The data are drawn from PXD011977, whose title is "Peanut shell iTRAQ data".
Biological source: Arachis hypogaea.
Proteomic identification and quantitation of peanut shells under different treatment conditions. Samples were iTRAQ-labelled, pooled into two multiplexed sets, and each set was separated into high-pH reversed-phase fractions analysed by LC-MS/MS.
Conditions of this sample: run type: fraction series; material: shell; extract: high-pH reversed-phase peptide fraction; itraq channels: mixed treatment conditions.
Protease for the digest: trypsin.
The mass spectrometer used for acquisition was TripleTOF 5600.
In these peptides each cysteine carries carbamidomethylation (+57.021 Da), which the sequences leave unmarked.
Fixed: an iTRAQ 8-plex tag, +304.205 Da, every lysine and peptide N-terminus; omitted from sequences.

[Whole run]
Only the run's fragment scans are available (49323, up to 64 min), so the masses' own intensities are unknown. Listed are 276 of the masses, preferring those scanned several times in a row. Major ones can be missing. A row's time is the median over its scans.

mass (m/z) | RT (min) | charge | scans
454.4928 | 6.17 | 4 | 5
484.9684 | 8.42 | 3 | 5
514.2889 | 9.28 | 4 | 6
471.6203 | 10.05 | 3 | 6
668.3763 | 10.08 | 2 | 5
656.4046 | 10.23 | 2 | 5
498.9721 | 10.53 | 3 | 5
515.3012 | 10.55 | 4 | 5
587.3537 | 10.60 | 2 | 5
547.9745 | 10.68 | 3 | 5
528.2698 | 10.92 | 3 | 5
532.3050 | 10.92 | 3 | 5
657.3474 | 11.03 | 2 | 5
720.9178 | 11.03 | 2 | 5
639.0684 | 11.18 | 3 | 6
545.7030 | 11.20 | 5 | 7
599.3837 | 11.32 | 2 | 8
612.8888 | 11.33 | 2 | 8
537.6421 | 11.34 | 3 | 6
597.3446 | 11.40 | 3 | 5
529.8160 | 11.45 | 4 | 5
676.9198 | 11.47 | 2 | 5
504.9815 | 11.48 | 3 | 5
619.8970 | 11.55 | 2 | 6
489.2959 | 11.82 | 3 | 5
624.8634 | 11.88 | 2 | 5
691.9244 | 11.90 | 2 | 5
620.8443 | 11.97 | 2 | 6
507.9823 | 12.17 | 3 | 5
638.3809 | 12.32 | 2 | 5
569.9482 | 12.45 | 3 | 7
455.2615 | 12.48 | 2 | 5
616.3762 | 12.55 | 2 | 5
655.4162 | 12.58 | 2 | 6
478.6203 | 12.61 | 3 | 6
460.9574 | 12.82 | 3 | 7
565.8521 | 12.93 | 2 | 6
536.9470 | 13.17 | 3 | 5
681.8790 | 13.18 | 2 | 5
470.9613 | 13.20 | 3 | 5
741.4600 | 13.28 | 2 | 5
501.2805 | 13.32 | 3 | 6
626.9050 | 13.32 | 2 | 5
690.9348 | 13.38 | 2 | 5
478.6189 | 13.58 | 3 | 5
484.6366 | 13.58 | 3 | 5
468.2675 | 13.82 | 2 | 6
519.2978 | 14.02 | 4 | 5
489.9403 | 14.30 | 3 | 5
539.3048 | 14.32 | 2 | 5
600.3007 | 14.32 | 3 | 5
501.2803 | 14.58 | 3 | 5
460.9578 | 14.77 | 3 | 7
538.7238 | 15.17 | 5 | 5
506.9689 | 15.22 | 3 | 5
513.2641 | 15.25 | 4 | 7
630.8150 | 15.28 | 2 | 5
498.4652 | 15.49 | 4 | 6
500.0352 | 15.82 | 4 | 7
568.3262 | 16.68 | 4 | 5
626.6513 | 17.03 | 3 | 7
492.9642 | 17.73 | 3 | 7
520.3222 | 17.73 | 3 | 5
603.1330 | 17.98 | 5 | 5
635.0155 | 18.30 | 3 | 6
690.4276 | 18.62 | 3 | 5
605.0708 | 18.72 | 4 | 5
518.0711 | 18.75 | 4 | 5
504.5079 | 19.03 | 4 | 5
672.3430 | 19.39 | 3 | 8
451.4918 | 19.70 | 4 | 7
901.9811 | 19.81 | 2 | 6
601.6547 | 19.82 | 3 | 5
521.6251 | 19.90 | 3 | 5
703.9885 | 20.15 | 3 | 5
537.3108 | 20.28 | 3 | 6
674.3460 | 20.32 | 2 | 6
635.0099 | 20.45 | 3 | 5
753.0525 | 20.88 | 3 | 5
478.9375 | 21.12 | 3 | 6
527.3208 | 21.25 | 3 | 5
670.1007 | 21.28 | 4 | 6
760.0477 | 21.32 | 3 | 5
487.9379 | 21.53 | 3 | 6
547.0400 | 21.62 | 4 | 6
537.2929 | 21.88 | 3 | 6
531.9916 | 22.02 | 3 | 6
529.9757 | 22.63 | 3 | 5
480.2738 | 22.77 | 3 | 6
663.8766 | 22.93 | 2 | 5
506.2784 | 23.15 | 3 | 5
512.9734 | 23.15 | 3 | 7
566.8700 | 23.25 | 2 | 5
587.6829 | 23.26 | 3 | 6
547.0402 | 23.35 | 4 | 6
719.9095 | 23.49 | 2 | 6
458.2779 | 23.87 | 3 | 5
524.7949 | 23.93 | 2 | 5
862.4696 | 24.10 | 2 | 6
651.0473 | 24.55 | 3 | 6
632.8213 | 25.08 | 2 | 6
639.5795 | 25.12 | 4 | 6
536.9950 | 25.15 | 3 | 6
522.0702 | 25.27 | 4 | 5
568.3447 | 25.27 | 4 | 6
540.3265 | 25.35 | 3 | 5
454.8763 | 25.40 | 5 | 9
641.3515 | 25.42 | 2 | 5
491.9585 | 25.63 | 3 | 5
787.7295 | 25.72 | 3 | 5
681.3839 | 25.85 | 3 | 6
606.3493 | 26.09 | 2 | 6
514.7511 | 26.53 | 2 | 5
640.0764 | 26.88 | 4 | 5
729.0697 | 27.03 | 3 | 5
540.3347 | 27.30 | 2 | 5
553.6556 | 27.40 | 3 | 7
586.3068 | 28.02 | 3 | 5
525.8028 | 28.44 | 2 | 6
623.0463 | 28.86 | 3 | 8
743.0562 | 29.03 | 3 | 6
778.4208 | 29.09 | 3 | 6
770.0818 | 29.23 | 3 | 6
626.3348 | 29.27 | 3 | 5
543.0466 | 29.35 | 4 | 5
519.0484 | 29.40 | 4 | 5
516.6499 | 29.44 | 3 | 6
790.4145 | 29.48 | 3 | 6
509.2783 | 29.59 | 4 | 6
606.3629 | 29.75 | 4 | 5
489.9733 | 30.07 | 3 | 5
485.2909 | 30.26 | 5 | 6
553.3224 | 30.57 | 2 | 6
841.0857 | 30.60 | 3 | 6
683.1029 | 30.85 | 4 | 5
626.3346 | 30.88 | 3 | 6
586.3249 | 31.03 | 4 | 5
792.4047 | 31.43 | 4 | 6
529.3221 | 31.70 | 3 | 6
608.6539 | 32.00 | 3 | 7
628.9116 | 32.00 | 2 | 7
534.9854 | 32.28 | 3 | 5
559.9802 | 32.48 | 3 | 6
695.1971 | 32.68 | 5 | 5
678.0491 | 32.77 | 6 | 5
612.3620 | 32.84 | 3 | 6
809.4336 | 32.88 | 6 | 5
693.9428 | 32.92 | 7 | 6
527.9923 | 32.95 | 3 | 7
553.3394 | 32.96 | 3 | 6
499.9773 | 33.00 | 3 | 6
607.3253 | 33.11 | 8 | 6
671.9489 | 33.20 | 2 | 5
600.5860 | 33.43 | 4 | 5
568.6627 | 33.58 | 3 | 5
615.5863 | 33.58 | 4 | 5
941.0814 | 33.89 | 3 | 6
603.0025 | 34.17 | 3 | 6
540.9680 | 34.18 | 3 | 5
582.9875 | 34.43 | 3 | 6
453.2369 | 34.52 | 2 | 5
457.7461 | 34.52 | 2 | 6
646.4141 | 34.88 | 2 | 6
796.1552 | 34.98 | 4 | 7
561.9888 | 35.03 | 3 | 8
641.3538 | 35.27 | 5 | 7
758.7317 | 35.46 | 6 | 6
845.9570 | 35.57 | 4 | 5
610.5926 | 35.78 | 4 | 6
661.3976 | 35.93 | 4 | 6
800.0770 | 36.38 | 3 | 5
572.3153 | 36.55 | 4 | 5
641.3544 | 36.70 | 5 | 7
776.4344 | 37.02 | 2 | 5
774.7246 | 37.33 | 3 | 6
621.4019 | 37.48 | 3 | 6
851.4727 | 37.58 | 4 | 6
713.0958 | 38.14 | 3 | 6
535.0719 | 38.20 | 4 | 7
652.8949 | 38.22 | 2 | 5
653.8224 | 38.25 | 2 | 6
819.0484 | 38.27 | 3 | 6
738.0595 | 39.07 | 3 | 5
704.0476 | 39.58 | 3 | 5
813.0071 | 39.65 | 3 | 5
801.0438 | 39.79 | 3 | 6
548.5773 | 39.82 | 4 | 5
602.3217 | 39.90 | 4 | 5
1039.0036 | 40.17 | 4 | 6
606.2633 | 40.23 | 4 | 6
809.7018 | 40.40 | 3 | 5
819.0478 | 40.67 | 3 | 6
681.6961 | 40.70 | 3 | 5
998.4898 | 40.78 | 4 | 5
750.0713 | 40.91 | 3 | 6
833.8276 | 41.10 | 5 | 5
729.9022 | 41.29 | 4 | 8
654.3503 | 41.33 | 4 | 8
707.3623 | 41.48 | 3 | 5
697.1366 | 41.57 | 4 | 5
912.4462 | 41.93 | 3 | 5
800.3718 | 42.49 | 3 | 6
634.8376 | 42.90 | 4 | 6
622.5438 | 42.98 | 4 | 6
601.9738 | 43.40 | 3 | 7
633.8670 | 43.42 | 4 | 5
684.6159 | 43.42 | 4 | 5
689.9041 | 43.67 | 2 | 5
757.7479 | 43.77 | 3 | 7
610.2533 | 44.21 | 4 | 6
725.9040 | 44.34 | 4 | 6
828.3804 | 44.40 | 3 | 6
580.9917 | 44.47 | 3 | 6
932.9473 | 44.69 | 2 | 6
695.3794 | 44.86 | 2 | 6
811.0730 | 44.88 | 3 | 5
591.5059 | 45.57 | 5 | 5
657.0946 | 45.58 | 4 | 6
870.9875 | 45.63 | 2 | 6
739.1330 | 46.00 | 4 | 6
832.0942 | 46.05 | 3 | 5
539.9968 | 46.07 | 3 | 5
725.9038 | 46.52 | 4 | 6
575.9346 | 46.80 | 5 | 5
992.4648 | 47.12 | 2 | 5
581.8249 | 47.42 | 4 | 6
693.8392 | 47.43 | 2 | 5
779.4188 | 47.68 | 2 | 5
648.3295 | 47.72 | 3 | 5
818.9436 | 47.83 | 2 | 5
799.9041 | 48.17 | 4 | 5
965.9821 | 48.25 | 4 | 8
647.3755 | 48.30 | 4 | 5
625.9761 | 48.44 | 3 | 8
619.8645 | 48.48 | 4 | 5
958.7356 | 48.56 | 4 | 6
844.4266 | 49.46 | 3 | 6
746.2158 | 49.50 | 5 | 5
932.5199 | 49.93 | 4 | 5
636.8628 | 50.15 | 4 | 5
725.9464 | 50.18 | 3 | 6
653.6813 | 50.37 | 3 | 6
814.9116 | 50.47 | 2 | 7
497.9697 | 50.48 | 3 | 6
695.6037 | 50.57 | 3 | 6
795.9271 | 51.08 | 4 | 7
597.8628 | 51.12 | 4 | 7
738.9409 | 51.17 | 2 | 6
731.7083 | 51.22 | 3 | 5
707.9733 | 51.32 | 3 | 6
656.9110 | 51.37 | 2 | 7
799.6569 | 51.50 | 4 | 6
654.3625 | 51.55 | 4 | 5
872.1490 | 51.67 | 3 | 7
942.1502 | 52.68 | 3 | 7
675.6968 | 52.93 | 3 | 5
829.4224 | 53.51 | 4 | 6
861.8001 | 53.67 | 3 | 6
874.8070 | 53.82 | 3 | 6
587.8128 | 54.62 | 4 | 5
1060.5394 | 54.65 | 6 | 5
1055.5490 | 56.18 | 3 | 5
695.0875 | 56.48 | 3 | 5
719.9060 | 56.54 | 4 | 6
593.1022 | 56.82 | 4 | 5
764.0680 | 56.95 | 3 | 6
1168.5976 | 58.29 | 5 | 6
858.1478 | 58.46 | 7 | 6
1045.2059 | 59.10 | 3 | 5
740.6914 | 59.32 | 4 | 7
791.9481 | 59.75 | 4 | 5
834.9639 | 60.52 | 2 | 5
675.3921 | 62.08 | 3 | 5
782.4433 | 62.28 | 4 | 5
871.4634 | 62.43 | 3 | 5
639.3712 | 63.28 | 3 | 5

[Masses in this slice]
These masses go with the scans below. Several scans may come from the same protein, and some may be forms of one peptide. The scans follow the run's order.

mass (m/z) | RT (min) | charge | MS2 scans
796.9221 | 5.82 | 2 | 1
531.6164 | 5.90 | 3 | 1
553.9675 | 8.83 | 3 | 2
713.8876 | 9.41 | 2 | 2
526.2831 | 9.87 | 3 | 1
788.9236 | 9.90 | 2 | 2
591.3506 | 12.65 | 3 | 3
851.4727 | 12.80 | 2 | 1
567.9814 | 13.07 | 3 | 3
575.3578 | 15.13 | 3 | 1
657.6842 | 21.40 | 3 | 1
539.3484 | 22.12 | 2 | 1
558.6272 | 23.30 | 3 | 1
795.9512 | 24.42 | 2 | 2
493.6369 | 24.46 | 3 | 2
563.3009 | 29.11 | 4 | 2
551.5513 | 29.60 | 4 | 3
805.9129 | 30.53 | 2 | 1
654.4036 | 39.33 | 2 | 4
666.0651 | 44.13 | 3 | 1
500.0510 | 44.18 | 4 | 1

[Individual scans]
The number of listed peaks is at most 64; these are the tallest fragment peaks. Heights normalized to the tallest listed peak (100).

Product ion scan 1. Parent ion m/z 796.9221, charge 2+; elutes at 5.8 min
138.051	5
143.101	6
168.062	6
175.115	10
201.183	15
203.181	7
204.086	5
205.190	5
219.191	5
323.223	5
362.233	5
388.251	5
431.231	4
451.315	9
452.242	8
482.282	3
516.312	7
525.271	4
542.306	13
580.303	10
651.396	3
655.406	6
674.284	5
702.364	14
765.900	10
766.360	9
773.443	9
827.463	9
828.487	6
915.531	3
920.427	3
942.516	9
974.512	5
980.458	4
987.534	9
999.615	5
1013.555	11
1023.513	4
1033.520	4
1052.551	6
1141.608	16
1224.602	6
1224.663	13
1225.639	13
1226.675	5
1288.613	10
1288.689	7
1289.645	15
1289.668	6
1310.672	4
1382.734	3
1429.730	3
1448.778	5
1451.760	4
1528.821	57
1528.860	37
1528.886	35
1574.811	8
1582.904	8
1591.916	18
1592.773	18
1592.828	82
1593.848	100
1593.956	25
Peak assignments: y5 = 542.306, y8 +ATL = 827.463, y9 +D = 942.516, y10 +A = 1013.555, y11 +Q = 1141.608, b1 +M(ox) = 452.242, b2 +Q = 580.303, b4 +AD = 766.360, y5-NH3 = 525.271, b6-H2O = 920.427, b7-CH4SO = 987.534, b7-H2O = 1033.520, p = 1592.828
ID: M(ox)QADATLPAAQR
ID confidence: 90%
Source protein: Mitochondrial dicarboxylate/tricarboxylate transporter DTC (Ahy_B10g106520, A0A444XBQ4)

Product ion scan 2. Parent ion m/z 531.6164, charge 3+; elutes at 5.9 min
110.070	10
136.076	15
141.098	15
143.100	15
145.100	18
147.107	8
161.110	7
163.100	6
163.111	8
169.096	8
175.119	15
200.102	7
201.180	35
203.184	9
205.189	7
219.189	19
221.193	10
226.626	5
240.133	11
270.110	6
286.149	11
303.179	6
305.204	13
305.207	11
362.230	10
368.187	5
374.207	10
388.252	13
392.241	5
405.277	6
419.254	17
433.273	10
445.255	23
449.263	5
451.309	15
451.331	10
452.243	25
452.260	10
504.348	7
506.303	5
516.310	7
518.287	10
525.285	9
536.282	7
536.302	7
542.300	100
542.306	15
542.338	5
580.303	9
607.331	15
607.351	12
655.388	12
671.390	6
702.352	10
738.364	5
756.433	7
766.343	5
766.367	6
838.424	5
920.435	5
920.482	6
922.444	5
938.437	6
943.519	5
The same neutral mass as scan 1, at another charge and at about the same time. The peaks in common include that scan's b1, b2, b4 and y5.
Peak assignments: y1 +R = 175.119, y2 +Q = 303.179, y4 +AA = 445.255, y5 +P = 542.306, y6 +L = 655.388, y7 +T = 756.433, b1 +M(ox) = 452.243, b2 +Q = 580.303, b4 +AD = 766.367, b6 +AT = 938.437, y2-NH3 = 286.149, y5-NH3 = 525.285, b2-CH4SO = 516.310, b6-H2O = 920.435, int PAA = 240.133
ID: M(ox)QADATLPAAQR
ID confidence: 99%
Source protein: Mitochondrial dicarboxylate/tricarboxylate transporter DTC (Ahy_B10g106520, A0A444XBQ4)

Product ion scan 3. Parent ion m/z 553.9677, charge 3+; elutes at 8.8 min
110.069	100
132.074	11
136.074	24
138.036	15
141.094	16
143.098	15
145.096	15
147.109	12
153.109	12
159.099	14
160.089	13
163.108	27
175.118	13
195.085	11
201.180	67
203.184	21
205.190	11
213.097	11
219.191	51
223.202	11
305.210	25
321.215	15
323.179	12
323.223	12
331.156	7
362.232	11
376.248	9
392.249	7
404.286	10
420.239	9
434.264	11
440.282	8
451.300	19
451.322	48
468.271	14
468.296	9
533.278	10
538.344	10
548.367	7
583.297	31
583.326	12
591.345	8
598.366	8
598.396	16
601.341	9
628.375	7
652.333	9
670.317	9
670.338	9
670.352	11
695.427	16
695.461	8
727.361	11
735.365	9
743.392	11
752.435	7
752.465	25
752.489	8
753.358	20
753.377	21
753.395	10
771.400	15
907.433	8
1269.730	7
Peak assignments: y1 +K = 451.322, y2 +F = 598.396, y3 +P = 695.427, y4 +G = 752.465, b1 +Y = 468.271, b2 +D = 583.297, b3 +S = 670.338, b3-H2O = 652.333, b4-H2O = 753.377, a1 = 440.282, immonium H = 110.069, immonium Y = 136.074
ID: YDSTHGPFK
ID confidence: 99%
Source protein: Glyceraldehyde-3-phosphate dehydrogenase (Ahy_B08g090770, A0A444Y0K0)

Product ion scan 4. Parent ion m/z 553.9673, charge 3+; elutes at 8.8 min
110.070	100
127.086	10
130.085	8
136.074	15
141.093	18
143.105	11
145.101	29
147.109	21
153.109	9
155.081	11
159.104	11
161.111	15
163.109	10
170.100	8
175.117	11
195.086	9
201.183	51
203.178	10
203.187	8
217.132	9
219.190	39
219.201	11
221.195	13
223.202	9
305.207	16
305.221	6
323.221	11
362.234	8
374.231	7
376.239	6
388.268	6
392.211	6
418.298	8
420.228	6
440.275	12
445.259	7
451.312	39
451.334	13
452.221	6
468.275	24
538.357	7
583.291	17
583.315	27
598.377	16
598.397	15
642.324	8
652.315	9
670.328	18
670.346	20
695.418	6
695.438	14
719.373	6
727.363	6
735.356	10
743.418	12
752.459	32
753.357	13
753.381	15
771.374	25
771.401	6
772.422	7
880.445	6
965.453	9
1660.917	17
Same precursor as scan 3 and at about the same time. Shared peaks include that scan's b1, b2, b3, y1, y3 and y4.
Peak assignments: y1 +K = 451.312, y2 +F = 598.377, y3 +P = 695.438, y4 +G = 752.459, y5++ +H = 445.259, b1 +Y = 468.275, b2 +D = 583.291, b3 +S = 670.328, b4 +T = 771.374, b6 +HG = 965.453, b3-H2O = 652.315, b4-H2O = 753.381, a1 = 440.275, a3 = 642.324, immonium H = 110.070, immonium Y = 136.074
ID: YDSTHGPFK
ID confidence: 99%
Source protein: Glyceraldehyde-3-phosphate dehydrogenase (Ahy_B08g090770, A0A444Y0K0)

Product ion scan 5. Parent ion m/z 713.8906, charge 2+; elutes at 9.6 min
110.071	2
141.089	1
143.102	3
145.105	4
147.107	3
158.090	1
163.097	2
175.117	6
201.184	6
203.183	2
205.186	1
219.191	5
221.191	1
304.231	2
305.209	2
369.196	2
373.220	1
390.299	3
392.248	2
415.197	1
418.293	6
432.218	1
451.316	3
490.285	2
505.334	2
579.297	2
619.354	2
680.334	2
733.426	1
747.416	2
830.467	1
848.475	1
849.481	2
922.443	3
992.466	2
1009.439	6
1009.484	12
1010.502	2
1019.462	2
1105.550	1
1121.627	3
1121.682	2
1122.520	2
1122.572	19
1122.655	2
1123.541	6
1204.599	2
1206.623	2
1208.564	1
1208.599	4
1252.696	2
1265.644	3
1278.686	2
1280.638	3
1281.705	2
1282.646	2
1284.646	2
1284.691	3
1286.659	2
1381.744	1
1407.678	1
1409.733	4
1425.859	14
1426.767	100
Peak assignments: y1 +R = 175.117, y3 +QE = 432.218, y4 +F = 579.297, y5 +T = 680.334, y7 +NQ = 922.443, y8 +S = 1009.484, b1 +L = 418.293, b2 +S = 505.334, b4 +NQ = 747.416, b5 +T = 848.475, y1-NH3 = 158.090, y3-NH3 = 415.197, b5-H2O = 830.467, a1 = 390.299
ID: LSNQTFQER
ID confidence: 99%
Source protein: UBA domain-containing protein (Ahy_B03g061739, A0A444ZRV1)

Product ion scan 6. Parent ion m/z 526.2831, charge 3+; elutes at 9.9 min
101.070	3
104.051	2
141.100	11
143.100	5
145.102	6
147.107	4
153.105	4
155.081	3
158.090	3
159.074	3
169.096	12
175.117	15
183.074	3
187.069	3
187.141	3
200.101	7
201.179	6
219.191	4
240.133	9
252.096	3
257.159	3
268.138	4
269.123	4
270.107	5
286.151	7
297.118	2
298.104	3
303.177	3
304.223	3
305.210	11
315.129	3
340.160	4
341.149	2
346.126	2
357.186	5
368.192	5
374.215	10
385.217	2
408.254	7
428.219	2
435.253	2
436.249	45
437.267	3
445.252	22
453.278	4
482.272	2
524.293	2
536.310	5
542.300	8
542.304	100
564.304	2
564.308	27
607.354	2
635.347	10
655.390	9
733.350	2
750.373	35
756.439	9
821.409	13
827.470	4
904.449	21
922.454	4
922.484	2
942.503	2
Against scan 2, this peptide measures about 16.00 Da lighter. The peaks in common include scan 2's y1, y2, y4, y5, y6 and y7. Shifted by that mass: scan 2's b1 to 436.249, b2 to 564.308, b4 to 750.373, b6 to 922.454.
Peak assignments: y1 +R = 175.117, y2 +Q = 303.177, y3 +A = 374.215, y4 +A = 445.252, y5 +P = 542.304, y6 +L = 655.390, y7 +T = 756.439, y8 +A = 827.470, y9 +D = 942.503, b1 +M = 436.249, b2 +Q = 564.308, b3 +A = 635.347, b4 +D = 750.373, b5 +A = 821.409, b6 +T = 922.454, y1-NH3 = 158.090, y2-NH3 = 286.151, y3-NH3 = 357.186, y4-NH3 = 428.219, b4-NH3 = 733.350, b6-H2O = 904.449, a1 = 408.254, a2 = 536.310, a3 = 607.354, int PA = 169.096, int AD = 187.069, int QA = 200.101, int PAA = 240.133, int QAD = 315.129, int PAAQ = 368.192, immonium Q = 101.070, immonium M = 104.051, cleaved tag = 305.210
ID: MQADATLPAAQR
ID confidence: 99%
Source protein: Mitochondrial dicarboxylate/tricarboxylate transporter DTC (Ahy_B10g106520, A0A444XBQ4)

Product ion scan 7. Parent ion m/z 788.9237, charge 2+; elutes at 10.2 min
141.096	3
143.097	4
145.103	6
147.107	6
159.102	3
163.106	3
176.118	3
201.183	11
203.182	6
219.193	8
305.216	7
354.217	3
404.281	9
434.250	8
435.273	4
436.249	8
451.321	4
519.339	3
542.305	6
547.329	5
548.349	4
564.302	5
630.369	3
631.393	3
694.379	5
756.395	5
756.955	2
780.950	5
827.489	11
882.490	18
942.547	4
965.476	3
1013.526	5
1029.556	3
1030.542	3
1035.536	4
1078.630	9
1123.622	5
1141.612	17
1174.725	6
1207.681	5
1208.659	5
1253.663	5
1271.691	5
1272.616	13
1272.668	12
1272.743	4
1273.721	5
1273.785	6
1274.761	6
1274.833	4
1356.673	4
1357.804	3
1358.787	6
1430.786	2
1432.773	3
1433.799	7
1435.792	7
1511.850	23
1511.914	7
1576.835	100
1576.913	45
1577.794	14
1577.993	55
Same neutral mass as scan 6, at another charge and at about the same time. Recurring here: that scan's b1, b2, y5 and y8.
Peak assignments: y5 = 542.305, y8 +ATL = 827.489, y10 +AD = 1013.526, y11 +Q = 1141.612, b1 +M = 436.249, b2 +Q = 564.302, b7 = 1035.536, p = 1576.835
ID: MQADATLPAAQR
ID confidence: 90%
Source protein: Mitochondrial dicarboxylate/tricarboxylate transporter DTC (Ahy_B10g106520, A0A444XBQ4)

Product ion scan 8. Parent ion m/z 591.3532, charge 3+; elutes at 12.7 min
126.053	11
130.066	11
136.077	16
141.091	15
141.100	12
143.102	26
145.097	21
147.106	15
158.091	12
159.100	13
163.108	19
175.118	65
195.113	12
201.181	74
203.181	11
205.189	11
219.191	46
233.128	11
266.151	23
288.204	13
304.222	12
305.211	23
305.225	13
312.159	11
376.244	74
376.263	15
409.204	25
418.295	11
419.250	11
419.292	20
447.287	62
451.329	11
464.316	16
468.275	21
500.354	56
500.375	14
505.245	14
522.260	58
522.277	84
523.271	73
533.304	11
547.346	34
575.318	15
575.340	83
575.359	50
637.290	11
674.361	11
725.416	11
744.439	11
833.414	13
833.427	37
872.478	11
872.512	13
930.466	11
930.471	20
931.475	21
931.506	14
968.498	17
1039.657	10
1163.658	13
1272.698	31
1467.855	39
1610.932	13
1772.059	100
Peak assignments: y1 +R = 175.118, y2 +L = 288.204, y4 +IV = 500.354, y7 +QED = 872.478, b1 +Y = 468.275, b5 = 1272.698, y1-NH3 = 158.091, p = 1772.059, immonium Y = 136.077, cleaved tag = 305.211
ID: YKQEDIVLR
ID confidence: 99%
Source protein: biotin carboxylase (Ahy_A05g023388, A0A445D367)
Probably co-isolated: AAQPPAPPVDPYSR/3 at m/z 590.65, with b2 = 447.287, b3 = 575.340, y5 = 637.290, y7 = 833.414, y8 = 930.466

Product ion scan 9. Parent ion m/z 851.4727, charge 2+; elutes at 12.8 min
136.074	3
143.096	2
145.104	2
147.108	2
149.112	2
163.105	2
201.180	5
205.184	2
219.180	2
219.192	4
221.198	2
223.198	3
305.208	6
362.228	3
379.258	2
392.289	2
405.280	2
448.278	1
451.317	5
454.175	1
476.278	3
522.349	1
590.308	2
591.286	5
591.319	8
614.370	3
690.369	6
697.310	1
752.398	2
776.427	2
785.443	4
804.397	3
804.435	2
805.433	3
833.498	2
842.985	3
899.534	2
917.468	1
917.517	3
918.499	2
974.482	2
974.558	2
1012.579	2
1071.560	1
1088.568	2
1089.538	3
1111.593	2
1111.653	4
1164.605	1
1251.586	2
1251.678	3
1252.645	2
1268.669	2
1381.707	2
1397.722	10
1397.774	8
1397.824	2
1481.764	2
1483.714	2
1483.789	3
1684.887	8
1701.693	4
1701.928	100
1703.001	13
Peak assignments: y1 +K = 451.317, y2 +Y = 614.370, y4 +GN = 785.443, y6 +NL = 1012.579, y7 +V = 1111.653, b1 +G = 362.228, b2 +N = 476.278, b4 +DV = 690.369, b6 +NL = 917.517, b8 +GN = 1088.568, a2 = 448.278, p = 1701.928, immonium Y = 136.074
ID: GNDVNLGNYK
ID confidence: 90%
Source protein: Glutathione peroxidase (Ahy_A03g012566, A0A445DTP7)

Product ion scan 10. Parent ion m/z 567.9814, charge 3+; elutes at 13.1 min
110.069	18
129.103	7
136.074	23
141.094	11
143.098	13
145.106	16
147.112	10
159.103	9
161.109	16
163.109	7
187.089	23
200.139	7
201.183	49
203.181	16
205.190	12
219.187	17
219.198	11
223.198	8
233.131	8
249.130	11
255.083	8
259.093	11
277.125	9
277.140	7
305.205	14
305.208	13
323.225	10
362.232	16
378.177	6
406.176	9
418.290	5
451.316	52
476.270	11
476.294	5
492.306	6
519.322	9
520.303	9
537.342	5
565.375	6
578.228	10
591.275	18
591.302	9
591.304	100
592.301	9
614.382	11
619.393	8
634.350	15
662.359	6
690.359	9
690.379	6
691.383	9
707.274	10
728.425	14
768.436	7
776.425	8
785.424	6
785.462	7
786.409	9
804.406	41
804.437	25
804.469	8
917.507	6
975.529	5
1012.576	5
Same neutral mass as scan 9, at another charge and at about the same time. The peaks in common include that scan's b1, b2, b4, b6, y1, y2 and y6.
Peak assignments: y1 +K = 451.316, y2 +Y = 614.382, y3 +N = 728.425, y6 +NLG = 1012.576, b1 +G = 362.232, b2 +N = 476.270, b3 +D = 591.304, b4 +V = 690.379, b5 +N = 804.406, b6 +L = 917.507, y9-NH3++ = 662.359, b5-H2O = 786.409, a5 = 776.425, immonium Y = 136.074
ID: GNDVNLGNYK
ID confidence: 99%
Source protein: Glutathione peroxidase (Ahy_A03g012566, A0A445DTP7)

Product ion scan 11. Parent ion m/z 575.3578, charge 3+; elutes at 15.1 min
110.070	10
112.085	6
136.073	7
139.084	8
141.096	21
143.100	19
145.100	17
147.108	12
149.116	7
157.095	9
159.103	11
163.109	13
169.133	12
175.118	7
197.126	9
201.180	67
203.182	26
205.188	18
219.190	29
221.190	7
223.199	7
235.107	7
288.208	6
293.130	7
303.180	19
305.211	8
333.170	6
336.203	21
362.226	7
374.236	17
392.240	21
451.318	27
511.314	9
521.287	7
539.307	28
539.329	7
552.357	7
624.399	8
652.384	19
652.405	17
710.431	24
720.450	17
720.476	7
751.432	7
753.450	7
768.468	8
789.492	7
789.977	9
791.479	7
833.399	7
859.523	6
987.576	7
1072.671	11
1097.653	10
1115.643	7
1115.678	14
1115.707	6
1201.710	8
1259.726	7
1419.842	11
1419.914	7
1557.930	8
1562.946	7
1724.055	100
Peak assignments: y1 +K = 451.318, y2 +T = 552.357, y4 +PA = 720.450, y7 +PVR = 1072.671, b1 +S = 392.240, b2 +F = 539.307, b3 +L = 652.405, y5-NH3 = 859.523, b6-NH3 = 987.576, a2 = 511.314, a3 = 624.399, p = 1724.055, immonium R-NH3 = 112.085, cleaved tag = 305.211
ID: SFLPVRPATK
ID confidence: 99%
Source protein: UBA domain-containing protein (Ahy_B03g061739, A0A444ZRV1)

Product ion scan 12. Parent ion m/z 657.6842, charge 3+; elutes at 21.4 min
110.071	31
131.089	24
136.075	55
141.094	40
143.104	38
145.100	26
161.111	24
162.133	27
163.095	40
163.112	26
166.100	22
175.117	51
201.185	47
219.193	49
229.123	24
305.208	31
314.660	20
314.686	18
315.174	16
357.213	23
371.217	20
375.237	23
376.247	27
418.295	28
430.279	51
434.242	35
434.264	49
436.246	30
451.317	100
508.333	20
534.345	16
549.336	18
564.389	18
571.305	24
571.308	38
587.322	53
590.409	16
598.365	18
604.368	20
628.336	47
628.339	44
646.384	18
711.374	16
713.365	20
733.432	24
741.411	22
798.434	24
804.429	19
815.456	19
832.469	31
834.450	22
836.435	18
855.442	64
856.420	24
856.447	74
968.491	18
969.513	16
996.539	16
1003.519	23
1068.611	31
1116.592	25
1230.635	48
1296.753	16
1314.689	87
Peak assignments: y1 +R = 175.117, y3 +SI = 375.237, y5 +PD = 587.322, y8 +GPN = 855.442, y11 +N(deam)FI = 1230.635, b2 +EH = 571.308, b3 +G = 628.336, b4 +I = 741.411, b4++ = 371.217, b5 +N(deam) = 856.447, b6 +F = 1003.519, b7 +I = 1116.592, immonium H = 110.071
ID: EHGIN(deam)FIGPNPDSIR
ID confidence: 98%
Source protein: biotin carboxylase (Ahy_A05g023388, A0A445D367)

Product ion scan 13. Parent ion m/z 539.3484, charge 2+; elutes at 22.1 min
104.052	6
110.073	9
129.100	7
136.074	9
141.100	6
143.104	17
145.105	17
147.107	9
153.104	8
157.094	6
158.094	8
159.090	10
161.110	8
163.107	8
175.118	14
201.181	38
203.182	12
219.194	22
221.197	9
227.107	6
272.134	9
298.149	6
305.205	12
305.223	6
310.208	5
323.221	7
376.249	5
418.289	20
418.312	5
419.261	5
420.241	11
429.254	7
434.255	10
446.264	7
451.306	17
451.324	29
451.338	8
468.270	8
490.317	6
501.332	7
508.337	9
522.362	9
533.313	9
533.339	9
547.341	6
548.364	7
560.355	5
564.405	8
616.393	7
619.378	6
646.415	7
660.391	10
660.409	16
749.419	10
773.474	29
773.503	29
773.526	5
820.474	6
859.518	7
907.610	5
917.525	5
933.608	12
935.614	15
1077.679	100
Peak assignments: y1 +R = 175.118, y4 +LGT = 446.264, y6 +TI = 660.409, b1 +I = 418.289, y1-NH3 = 158.094, b2-H2O = 501.332
ID: ITILGTR
ID confidence: 20%
Other contenders: ITLALSR (10%)
The evidence is split between these peptides.
Source protein: t-SNARE coiled-coil homology domain-containing protein (Ahy_A01g004673, A0A445EWR8), if the peptide is right

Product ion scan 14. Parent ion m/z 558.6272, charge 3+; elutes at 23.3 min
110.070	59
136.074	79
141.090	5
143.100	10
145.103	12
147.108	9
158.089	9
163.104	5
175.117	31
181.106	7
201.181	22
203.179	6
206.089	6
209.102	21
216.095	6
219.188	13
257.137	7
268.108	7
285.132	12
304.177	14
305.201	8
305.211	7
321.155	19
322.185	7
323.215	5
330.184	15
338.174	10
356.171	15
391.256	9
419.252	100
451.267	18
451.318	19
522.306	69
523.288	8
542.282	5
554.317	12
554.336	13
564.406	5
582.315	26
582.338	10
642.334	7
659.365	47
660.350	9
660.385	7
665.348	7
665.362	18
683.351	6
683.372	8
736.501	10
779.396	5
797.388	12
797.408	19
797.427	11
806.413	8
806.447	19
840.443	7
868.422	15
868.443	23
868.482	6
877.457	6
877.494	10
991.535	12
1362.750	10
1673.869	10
Peak assignments: y1 +R = 175.117, y3 +LY = 451.267, y4 +A = 522.306, y5 +H = 659.365, y5++ = 330.184, y6 +F = 806.447, y7 +A = 877.457, b1 +N = 419.252, b2 +Y = 582.315, b3 +T = 683.372, b4 +N = 797.408, b5 +A = 868.443, y1-NH3 = 158.089, y2-NH3 = 321.155, y5-NH3 = 642.334, b3-H2O = 665.362, b4-H2O = 779.396, b9-NH3++ = 660.350, a1 = 391.256, a2 = 554.317, p = 1673.869, int HA-CO = 181.106, int HA = 209.102, int TN = 216.095, int FH-CO = 257.137, int FH = 285.132, int HAL = 322.185, int AFH = 356.171, immonium H = 110.070, immonium Y = 136.074, cleaved tag = 305.211
ID: NYTNAFHALYR
ID confidence: 99%
Source protein: Mitochondrial dicarboxylate/tricarboxylate transporter DTC (Ahy_B10g106520, A0A444XBQ4)

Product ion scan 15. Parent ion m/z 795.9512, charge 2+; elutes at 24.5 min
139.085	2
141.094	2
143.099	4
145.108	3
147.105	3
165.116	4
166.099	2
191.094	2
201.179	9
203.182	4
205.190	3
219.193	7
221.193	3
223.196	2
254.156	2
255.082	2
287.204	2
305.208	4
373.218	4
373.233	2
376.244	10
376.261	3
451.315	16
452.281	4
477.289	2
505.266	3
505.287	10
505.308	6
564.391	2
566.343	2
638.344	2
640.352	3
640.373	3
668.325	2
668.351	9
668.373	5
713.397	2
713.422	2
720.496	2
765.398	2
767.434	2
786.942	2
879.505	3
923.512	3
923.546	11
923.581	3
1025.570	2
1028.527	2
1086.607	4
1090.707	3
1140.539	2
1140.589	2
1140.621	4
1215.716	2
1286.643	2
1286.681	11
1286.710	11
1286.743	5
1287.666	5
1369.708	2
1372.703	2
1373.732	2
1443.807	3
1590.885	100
Peak assignments: y1 +K = 451.315, y2 +D = 566.343, y3 +F = 713.422, y5 +PI = 923.546, y6 +Y = 1086.607, b1 +A = 376.244, b2 +E = 505.287, b3 +Y = 668.351, b4 +P = 765.398, b6 +IF = 1025.570, b7 +D = 1140.589, a2 = 477.289, a3 = 640.352, p-H2O++ = 786.942, p = 1590.885, cleaved tag = 305.208
ID: AEYPIFDK
ID confidence: 99%
Source protein: Glutathione peroxidase (Ahy_A03g012566, A0A445DTP7)

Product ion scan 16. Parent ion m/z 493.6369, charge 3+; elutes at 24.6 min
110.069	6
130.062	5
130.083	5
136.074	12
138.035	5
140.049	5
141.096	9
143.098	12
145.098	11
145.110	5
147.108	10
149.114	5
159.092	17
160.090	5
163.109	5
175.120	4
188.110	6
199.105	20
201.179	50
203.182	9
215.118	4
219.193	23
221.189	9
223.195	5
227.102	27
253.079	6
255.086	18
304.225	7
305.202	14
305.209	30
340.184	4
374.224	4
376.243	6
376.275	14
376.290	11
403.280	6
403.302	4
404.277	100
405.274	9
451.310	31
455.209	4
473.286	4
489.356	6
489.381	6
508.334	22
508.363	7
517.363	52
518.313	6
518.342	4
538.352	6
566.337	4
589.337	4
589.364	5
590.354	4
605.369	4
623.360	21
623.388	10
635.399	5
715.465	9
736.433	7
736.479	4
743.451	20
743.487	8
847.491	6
Peak assignments: y1 +K = 451.310, y2 +G = 508.334, y3 +N(deam) = 623.360, b1 +V = 404.277, b2 +L = 517.363, b4 +PE = 743.451, int LPE = 340.184, int PELN(deam) = 455.209, cleaved tag = 305.209
ID: VLPELN(deam)GK
ID confidence: 99%
Source protein: Glyceraldehyde-3-phosphate dehydrogenase (Ahy_B08g090770, A0A444Y0K0)

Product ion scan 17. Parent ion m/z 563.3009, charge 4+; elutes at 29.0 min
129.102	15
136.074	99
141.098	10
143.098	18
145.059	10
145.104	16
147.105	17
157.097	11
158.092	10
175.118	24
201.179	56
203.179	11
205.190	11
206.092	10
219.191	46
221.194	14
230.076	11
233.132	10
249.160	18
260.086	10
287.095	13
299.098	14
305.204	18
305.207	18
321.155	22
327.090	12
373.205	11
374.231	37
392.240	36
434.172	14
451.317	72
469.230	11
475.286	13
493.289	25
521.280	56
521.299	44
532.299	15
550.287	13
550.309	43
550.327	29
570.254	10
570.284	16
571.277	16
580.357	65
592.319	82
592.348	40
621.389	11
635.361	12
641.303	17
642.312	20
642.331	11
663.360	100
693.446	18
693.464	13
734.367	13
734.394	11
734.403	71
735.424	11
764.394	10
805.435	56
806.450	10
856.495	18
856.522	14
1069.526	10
Peak assignments: y1 +K = 451.317, y2 +E = 580.357, y3 +L = 693.446, y4 +Y = 856.495, b1 +S = 392.240, b2 +E = 521.280, b3 +A = 592.319, b4 +A = 663.360, b5 +A = 734.403, b6 +A = 805.435, a2 = 493.289, a4 = 635.361, int GV-CO = 129.102, int GV = 157.097, int ND = 230.076, immonium Y = 136.074
ID: SEAAAAFGNDGVYLEK
ID confidence: 99%
Source protein: biotin carboxylase (Ahy_A05g023388, A0A445D367)

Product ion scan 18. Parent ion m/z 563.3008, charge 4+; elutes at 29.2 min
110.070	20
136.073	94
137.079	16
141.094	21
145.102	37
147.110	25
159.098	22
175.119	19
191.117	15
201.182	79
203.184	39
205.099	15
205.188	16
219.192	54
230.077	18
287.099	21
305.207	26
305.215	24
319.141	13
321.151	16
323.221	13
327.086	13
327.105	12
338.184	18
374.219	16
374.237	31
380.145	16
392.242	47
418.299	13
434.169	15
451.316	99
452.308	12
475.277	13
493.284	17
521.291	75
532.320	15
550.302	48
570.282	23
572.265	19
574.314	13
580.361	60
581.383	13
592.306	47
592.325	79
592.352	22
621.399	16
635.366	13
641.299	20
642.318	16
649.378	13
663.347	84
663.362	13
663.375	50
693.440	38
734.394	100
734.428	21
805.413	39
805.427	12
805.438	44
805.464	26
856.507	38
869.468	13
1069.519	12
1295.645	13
Same precursor as scan 17 and at about the same time. Shared peaks include that scan's b3, b4, b5, b6, y1, y2, y3 and y4.
Peak assignments: y1 +K = 451.316, y2 +E = 580.361, y3 +L = 693.440, y4 +Y = 856.507, b1 +S = 392.242, b2 +E = 521.291, b3 +A = 592.325, b4 +A = 663.362, b5 +A = 734.394, b6 +A = 805.438, b3-H2O = 574.314, a2 = 493.284, a4 = 635.366, int GND = 287.099, int FGN = 319.141, int FGND = 434.169, immonium Y = 136.073, cleaved tag = 305.215, immonium Y M+1 = 137.079
ID: SEAAAAFGNDGVYLEK
ID confidence: 99%
Source protein: biotin carboxylase (Ahy_A05g023388, A0A445D367)

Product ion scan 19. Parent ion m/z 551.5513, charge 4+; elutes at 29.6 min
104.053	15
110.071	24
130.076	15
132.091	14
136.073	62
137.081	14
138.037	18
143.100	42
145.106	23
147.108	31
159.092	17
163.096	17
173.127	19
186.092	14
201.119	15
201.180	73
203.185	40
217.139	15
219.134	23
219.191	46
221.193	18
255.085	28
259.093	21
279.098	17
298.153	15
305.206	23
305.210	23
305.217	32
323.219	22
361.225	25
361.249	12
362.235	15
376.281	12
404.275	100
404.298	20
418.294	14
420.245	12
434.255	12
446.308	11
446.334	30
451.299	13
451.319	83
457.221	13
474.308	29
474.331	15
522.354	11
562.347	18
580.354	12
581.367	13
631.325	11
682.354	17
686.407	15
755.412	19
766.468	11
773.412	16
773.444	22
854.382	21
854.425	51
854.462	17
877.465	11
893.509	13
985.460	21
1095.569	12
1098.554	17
Peak assignments: y1 +K = 451.319, y2 +E = 580.354, y5 +QGQ = 893.509, b1 +V = 404.275, b5 = 854.425, b6 +M = 985.460, b7 +I = 1098.554, y2-H2O = 562.347, a1 = 376.281, immonium M = 104.053, immonium Y = 136.073
ID: VYDGDMIVLQGQEK
ID confidence: 99%
Source protein: Rieske domain-containing protein (Ahy_A03g016971, A0A445E4W2)

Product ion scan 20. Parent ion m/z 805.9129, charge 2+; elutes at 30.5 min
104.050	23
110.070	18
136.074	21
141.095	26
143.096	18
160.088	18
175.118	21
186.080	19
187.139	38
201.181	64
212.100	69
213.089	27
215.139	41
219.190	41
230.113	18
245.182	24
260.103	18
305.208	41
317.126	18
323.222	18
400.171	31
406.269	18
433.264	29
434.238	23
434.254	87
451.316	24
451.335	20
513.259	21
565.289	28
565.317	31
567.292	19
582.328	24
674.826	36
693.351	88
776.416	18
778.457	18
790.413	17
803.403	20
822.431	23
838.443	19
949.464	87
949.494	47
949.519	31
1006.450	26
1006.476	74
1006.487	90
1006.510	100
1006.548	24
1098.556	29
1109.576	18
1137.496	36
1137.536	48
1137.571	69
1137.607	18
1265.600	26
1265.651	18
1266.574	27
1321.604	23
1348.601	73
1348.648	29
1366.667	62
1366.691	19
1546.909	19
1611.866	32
Peak assignments: y2 +LI = 245.182, y7 = 790.413, b1 +E = 434.254, b2 +M = 565.289, b3 +Q = 693.351, b5 +QQ = 949.464, b6 +G = 1006.487, b7 +M = 1137.536, b8 +Q = 1265.600, b4-H2O = 803.403, b9-H2O = 1348.648, int QGM = 317.126, immonium M = 104.050
ID: EMQQQGMQTLI
ID confidence: 99%
Source protein: Tim44-like domain-containing protein (Ahy_A06g027762, A0A445CPP9)

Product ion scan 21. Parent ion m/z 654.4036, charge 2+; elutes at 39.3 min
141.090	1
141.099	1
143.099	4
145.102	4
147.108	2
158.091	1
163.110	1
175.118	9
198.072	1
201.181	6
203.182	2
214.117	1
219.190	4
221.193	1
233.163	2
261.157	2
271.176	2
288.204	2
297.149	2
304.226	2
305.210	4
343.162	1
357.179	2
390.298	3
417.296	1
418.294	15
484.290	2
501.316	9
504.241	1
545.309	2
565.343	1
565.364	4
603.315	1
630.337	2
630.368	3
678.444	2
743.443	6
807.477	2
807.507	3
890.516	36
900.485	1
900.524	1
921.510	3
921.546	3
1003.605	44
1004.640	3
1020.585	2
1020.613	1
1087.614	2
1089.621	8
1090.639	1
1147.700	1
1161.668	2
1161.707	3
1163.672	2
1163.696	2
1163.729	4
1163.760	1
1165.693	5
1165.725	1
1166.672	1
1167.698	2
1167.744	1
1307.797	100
Peak assignments: y1 +R = 175.118, y2 +I = 288.204, y4 +NV = 501.316, y5 +E = 630.368, y6 +L = 743.443, y7 +F = 890.516, b1 +I = 418.294, b2 +F = 565.364, b3 +L = 678.444, b4 +E = 807.477, b5 +N = 921.546, b6 +V = 1020.613, y1-NH3 = 158.091, y2-NH3 = 271.176, y4-NH3 = 484.290, a1 = 390.298, p = 1307.797, int ENV = 343.162, int LEN = 357.179
ID: IFLENVIR
ID confidence: 99%
Source protein: Histone H4 (Ahy_B02g058996, A0A445AFU6)

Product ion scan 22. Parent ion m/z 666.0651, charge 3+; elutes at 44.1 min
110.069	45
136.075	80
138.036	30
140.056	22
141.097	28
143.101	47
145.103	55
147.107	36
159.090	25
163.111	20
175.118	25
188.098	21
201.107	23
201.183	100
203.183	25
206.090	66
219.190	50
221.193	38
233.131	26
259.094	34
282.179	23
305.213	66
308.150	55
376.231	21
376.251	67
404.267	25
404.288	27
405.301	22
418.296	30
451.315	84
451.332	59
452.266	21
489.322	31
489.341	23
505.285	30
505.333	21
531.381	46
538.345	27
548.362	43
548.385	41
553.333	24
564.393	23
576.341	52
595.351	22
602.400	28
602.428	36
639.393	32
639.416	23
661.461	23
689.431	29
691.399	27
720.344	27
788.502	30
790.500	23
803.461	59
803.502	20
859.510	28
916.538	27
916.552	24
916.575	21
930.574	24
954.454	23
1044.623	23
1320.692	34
Peak assignments: y1 +K = 451.315, y2 +S = 538.345, y3 +T = 639.393, b1 +A = 376.251, b2 +E = 505.285, b5 +AIN = 803.461, b6 +L = 916.538, cleaved tag = 305.213
ID: AEAINLLGASLTSK
ID confidence: 90%
Source protein: DUF674 family protein (Ahy_B02g060984, A0A445AJT4)

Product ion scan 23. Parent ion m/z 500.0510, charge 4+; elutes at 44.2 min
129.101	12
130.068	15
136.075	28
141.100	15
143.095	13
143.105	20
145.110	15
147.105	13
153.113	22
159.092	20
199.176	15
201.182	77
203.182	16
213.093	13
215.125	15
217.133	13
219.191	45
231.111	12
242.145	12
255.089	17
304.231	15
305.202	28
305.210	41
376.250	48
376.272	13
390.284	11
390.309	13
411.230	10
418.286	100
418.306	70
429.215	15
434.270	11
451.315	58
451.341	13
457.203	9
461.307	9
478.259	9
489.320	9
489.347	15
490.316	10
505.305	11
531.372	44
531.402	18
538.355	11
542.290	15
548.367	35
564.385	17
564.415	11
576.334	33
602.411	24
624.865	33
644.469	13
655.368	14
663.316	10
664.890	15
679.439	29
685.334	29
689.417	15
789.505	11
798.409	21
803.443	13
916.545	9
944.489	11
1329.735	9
Peak assignments: y1 +K = 451.315, y2 +S = 538.355, b1 +A = 376.250, b3 +EA = 576.334, immonium Y = 136.075
ID: AEAYKRMSK selected as M+1
ID confidence: 45%
Other contenders: AEAINLLGASLTSK selected as M+1 (15%)
The evidence is split between these peptides.

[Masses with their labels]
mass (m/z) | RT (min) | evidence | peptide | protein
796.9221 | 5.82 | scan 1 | M(ox)QADATLPAAQR | Mitochondrial dicarboxylate/tricarboxylate transporter DTC (A0A444XBQ4)
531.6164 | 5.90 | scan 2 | M(ox)QADATLPAAQR | Mitochondrial dicarboxylate/tricarboxylate transporter DTC (A0A444XBQ4)
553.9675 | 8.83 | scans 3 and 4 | YDSTHGPFK | Glyceraldehyde-3-phosphate dehydrogenase (A0A444Y0K0)
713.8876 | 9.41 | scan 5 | LSNQTFQER | UBA domain-containing protein (A0A444ZRV1)
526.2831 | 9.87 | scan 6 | MQADATLPAAQR | Mitochondrial dicarboxylate/tricarboxylate transporter DTC (A0A444XBQ4)
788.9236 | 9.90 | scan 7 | MQADATLPAAQR | Mitochondrial dicarboxylate/tricarboxylate transporter DTC (A0A444XBQ4)
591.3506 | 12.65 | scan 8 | YKQEDIVLR | biotin carboxylase (A0A445D367)
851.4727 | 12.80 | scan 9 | GNDVNLGNYK | Glutathione peroxidase (A0A445DTP7)
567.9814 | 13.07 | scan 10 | GNDVNLGNYK | Glutathione peroxidase (A0A445DTP7)
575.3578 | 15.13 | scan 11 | SFLPVRPATK | UBA domain-containing protein (A0A444ZRV1)
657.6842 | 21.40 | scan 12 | EHGIN(deam)FIGPNPDSIR | biotin carboxylase (A0A445D367)
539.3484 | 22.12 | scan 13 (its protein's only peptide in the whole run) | ITILGTR (only a guess) | t-SNARE coiled-coil homology domain-containing protein (A0A445EWR8), if the peptide is right (rests on one peptide)
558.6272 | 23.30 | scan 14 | NYTNAFHALYR | Mitochondrial dicarboxylate/tricarboxylate transporter DTC (A0A444XBQ4)
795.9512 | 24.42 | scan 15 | AEYPIFDK | Glutathione peroxidase (A0A445DTP7)
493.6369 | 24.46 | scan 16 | VLPELN(deam)GK | Glyceraldehyde-3-phosphate dehydrogenase (A0A444Y0K0)
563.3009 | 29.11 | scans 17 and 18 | SEAAAAFGNDGVYLEK | biotin carboxylase (A0A445D367)
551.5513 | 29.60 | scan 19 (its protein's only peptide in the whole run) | VYDGDMIVLQGQEK | Rieske domain-containing protein (A0A445E4W2) (rests on one peptide)
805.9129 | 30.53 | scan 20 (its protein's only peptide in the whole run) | EMQQQGMQTLI | Tim44-like domain-containing protein (A0A445CPP9) (rests on one peptide)
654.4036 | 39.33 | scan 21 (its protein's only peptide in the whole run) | IFLENVIR | Histone H4 (A0A445AFU6) (rests on one peptide)
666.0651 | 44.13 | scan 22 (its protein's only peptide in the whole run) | AEAINLLGASLTSK | DUF674 family protein (A0A445AJT4) (rests on one peptide)
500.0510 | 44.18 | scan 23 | AEAYKRMSK selected as M+1 (only a guess) | -

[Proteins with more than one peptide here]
- Scans 1, 2, 6, 7 and 14: 2 peptides of Mitochondrial dicarboxylate/tricarboxylate transporter DTC (Ahy_B10g106520, A0A444XBQ4). These scans cover residues 137-148 and 150-160 of its 302 residues.
- Scans 3, 4 and 16: 2 peptides of Glyceraldehyde-3-phosphate dehydrogenase (Ahy_B08g090770, A0A444Y0K0). These scans cover residues 55-63 and 227-234 of its 345 residues.
- Scans 5 and 11: 2 peptides of UBA domain-containing protein (Ahy_B03g061739, A0A444ZRV1). These scans cover residues 293-302 and 352-360 of its 416 residues.
- Scans 8, 12, 17 and 18: 3 peptides of biotin carboxylase (Ahy_A05g023388, A0A445D367). These scans cover residues 171-185, 260-275 and 397-405 of its 614 residues.
- Scans 9, 10 and 15: 2 peptides of Glutathione peroxidase (Ahy_A03g012566, A0A445DTP7). These scans cover residues 94-103 and 196-203 of its 268 residues.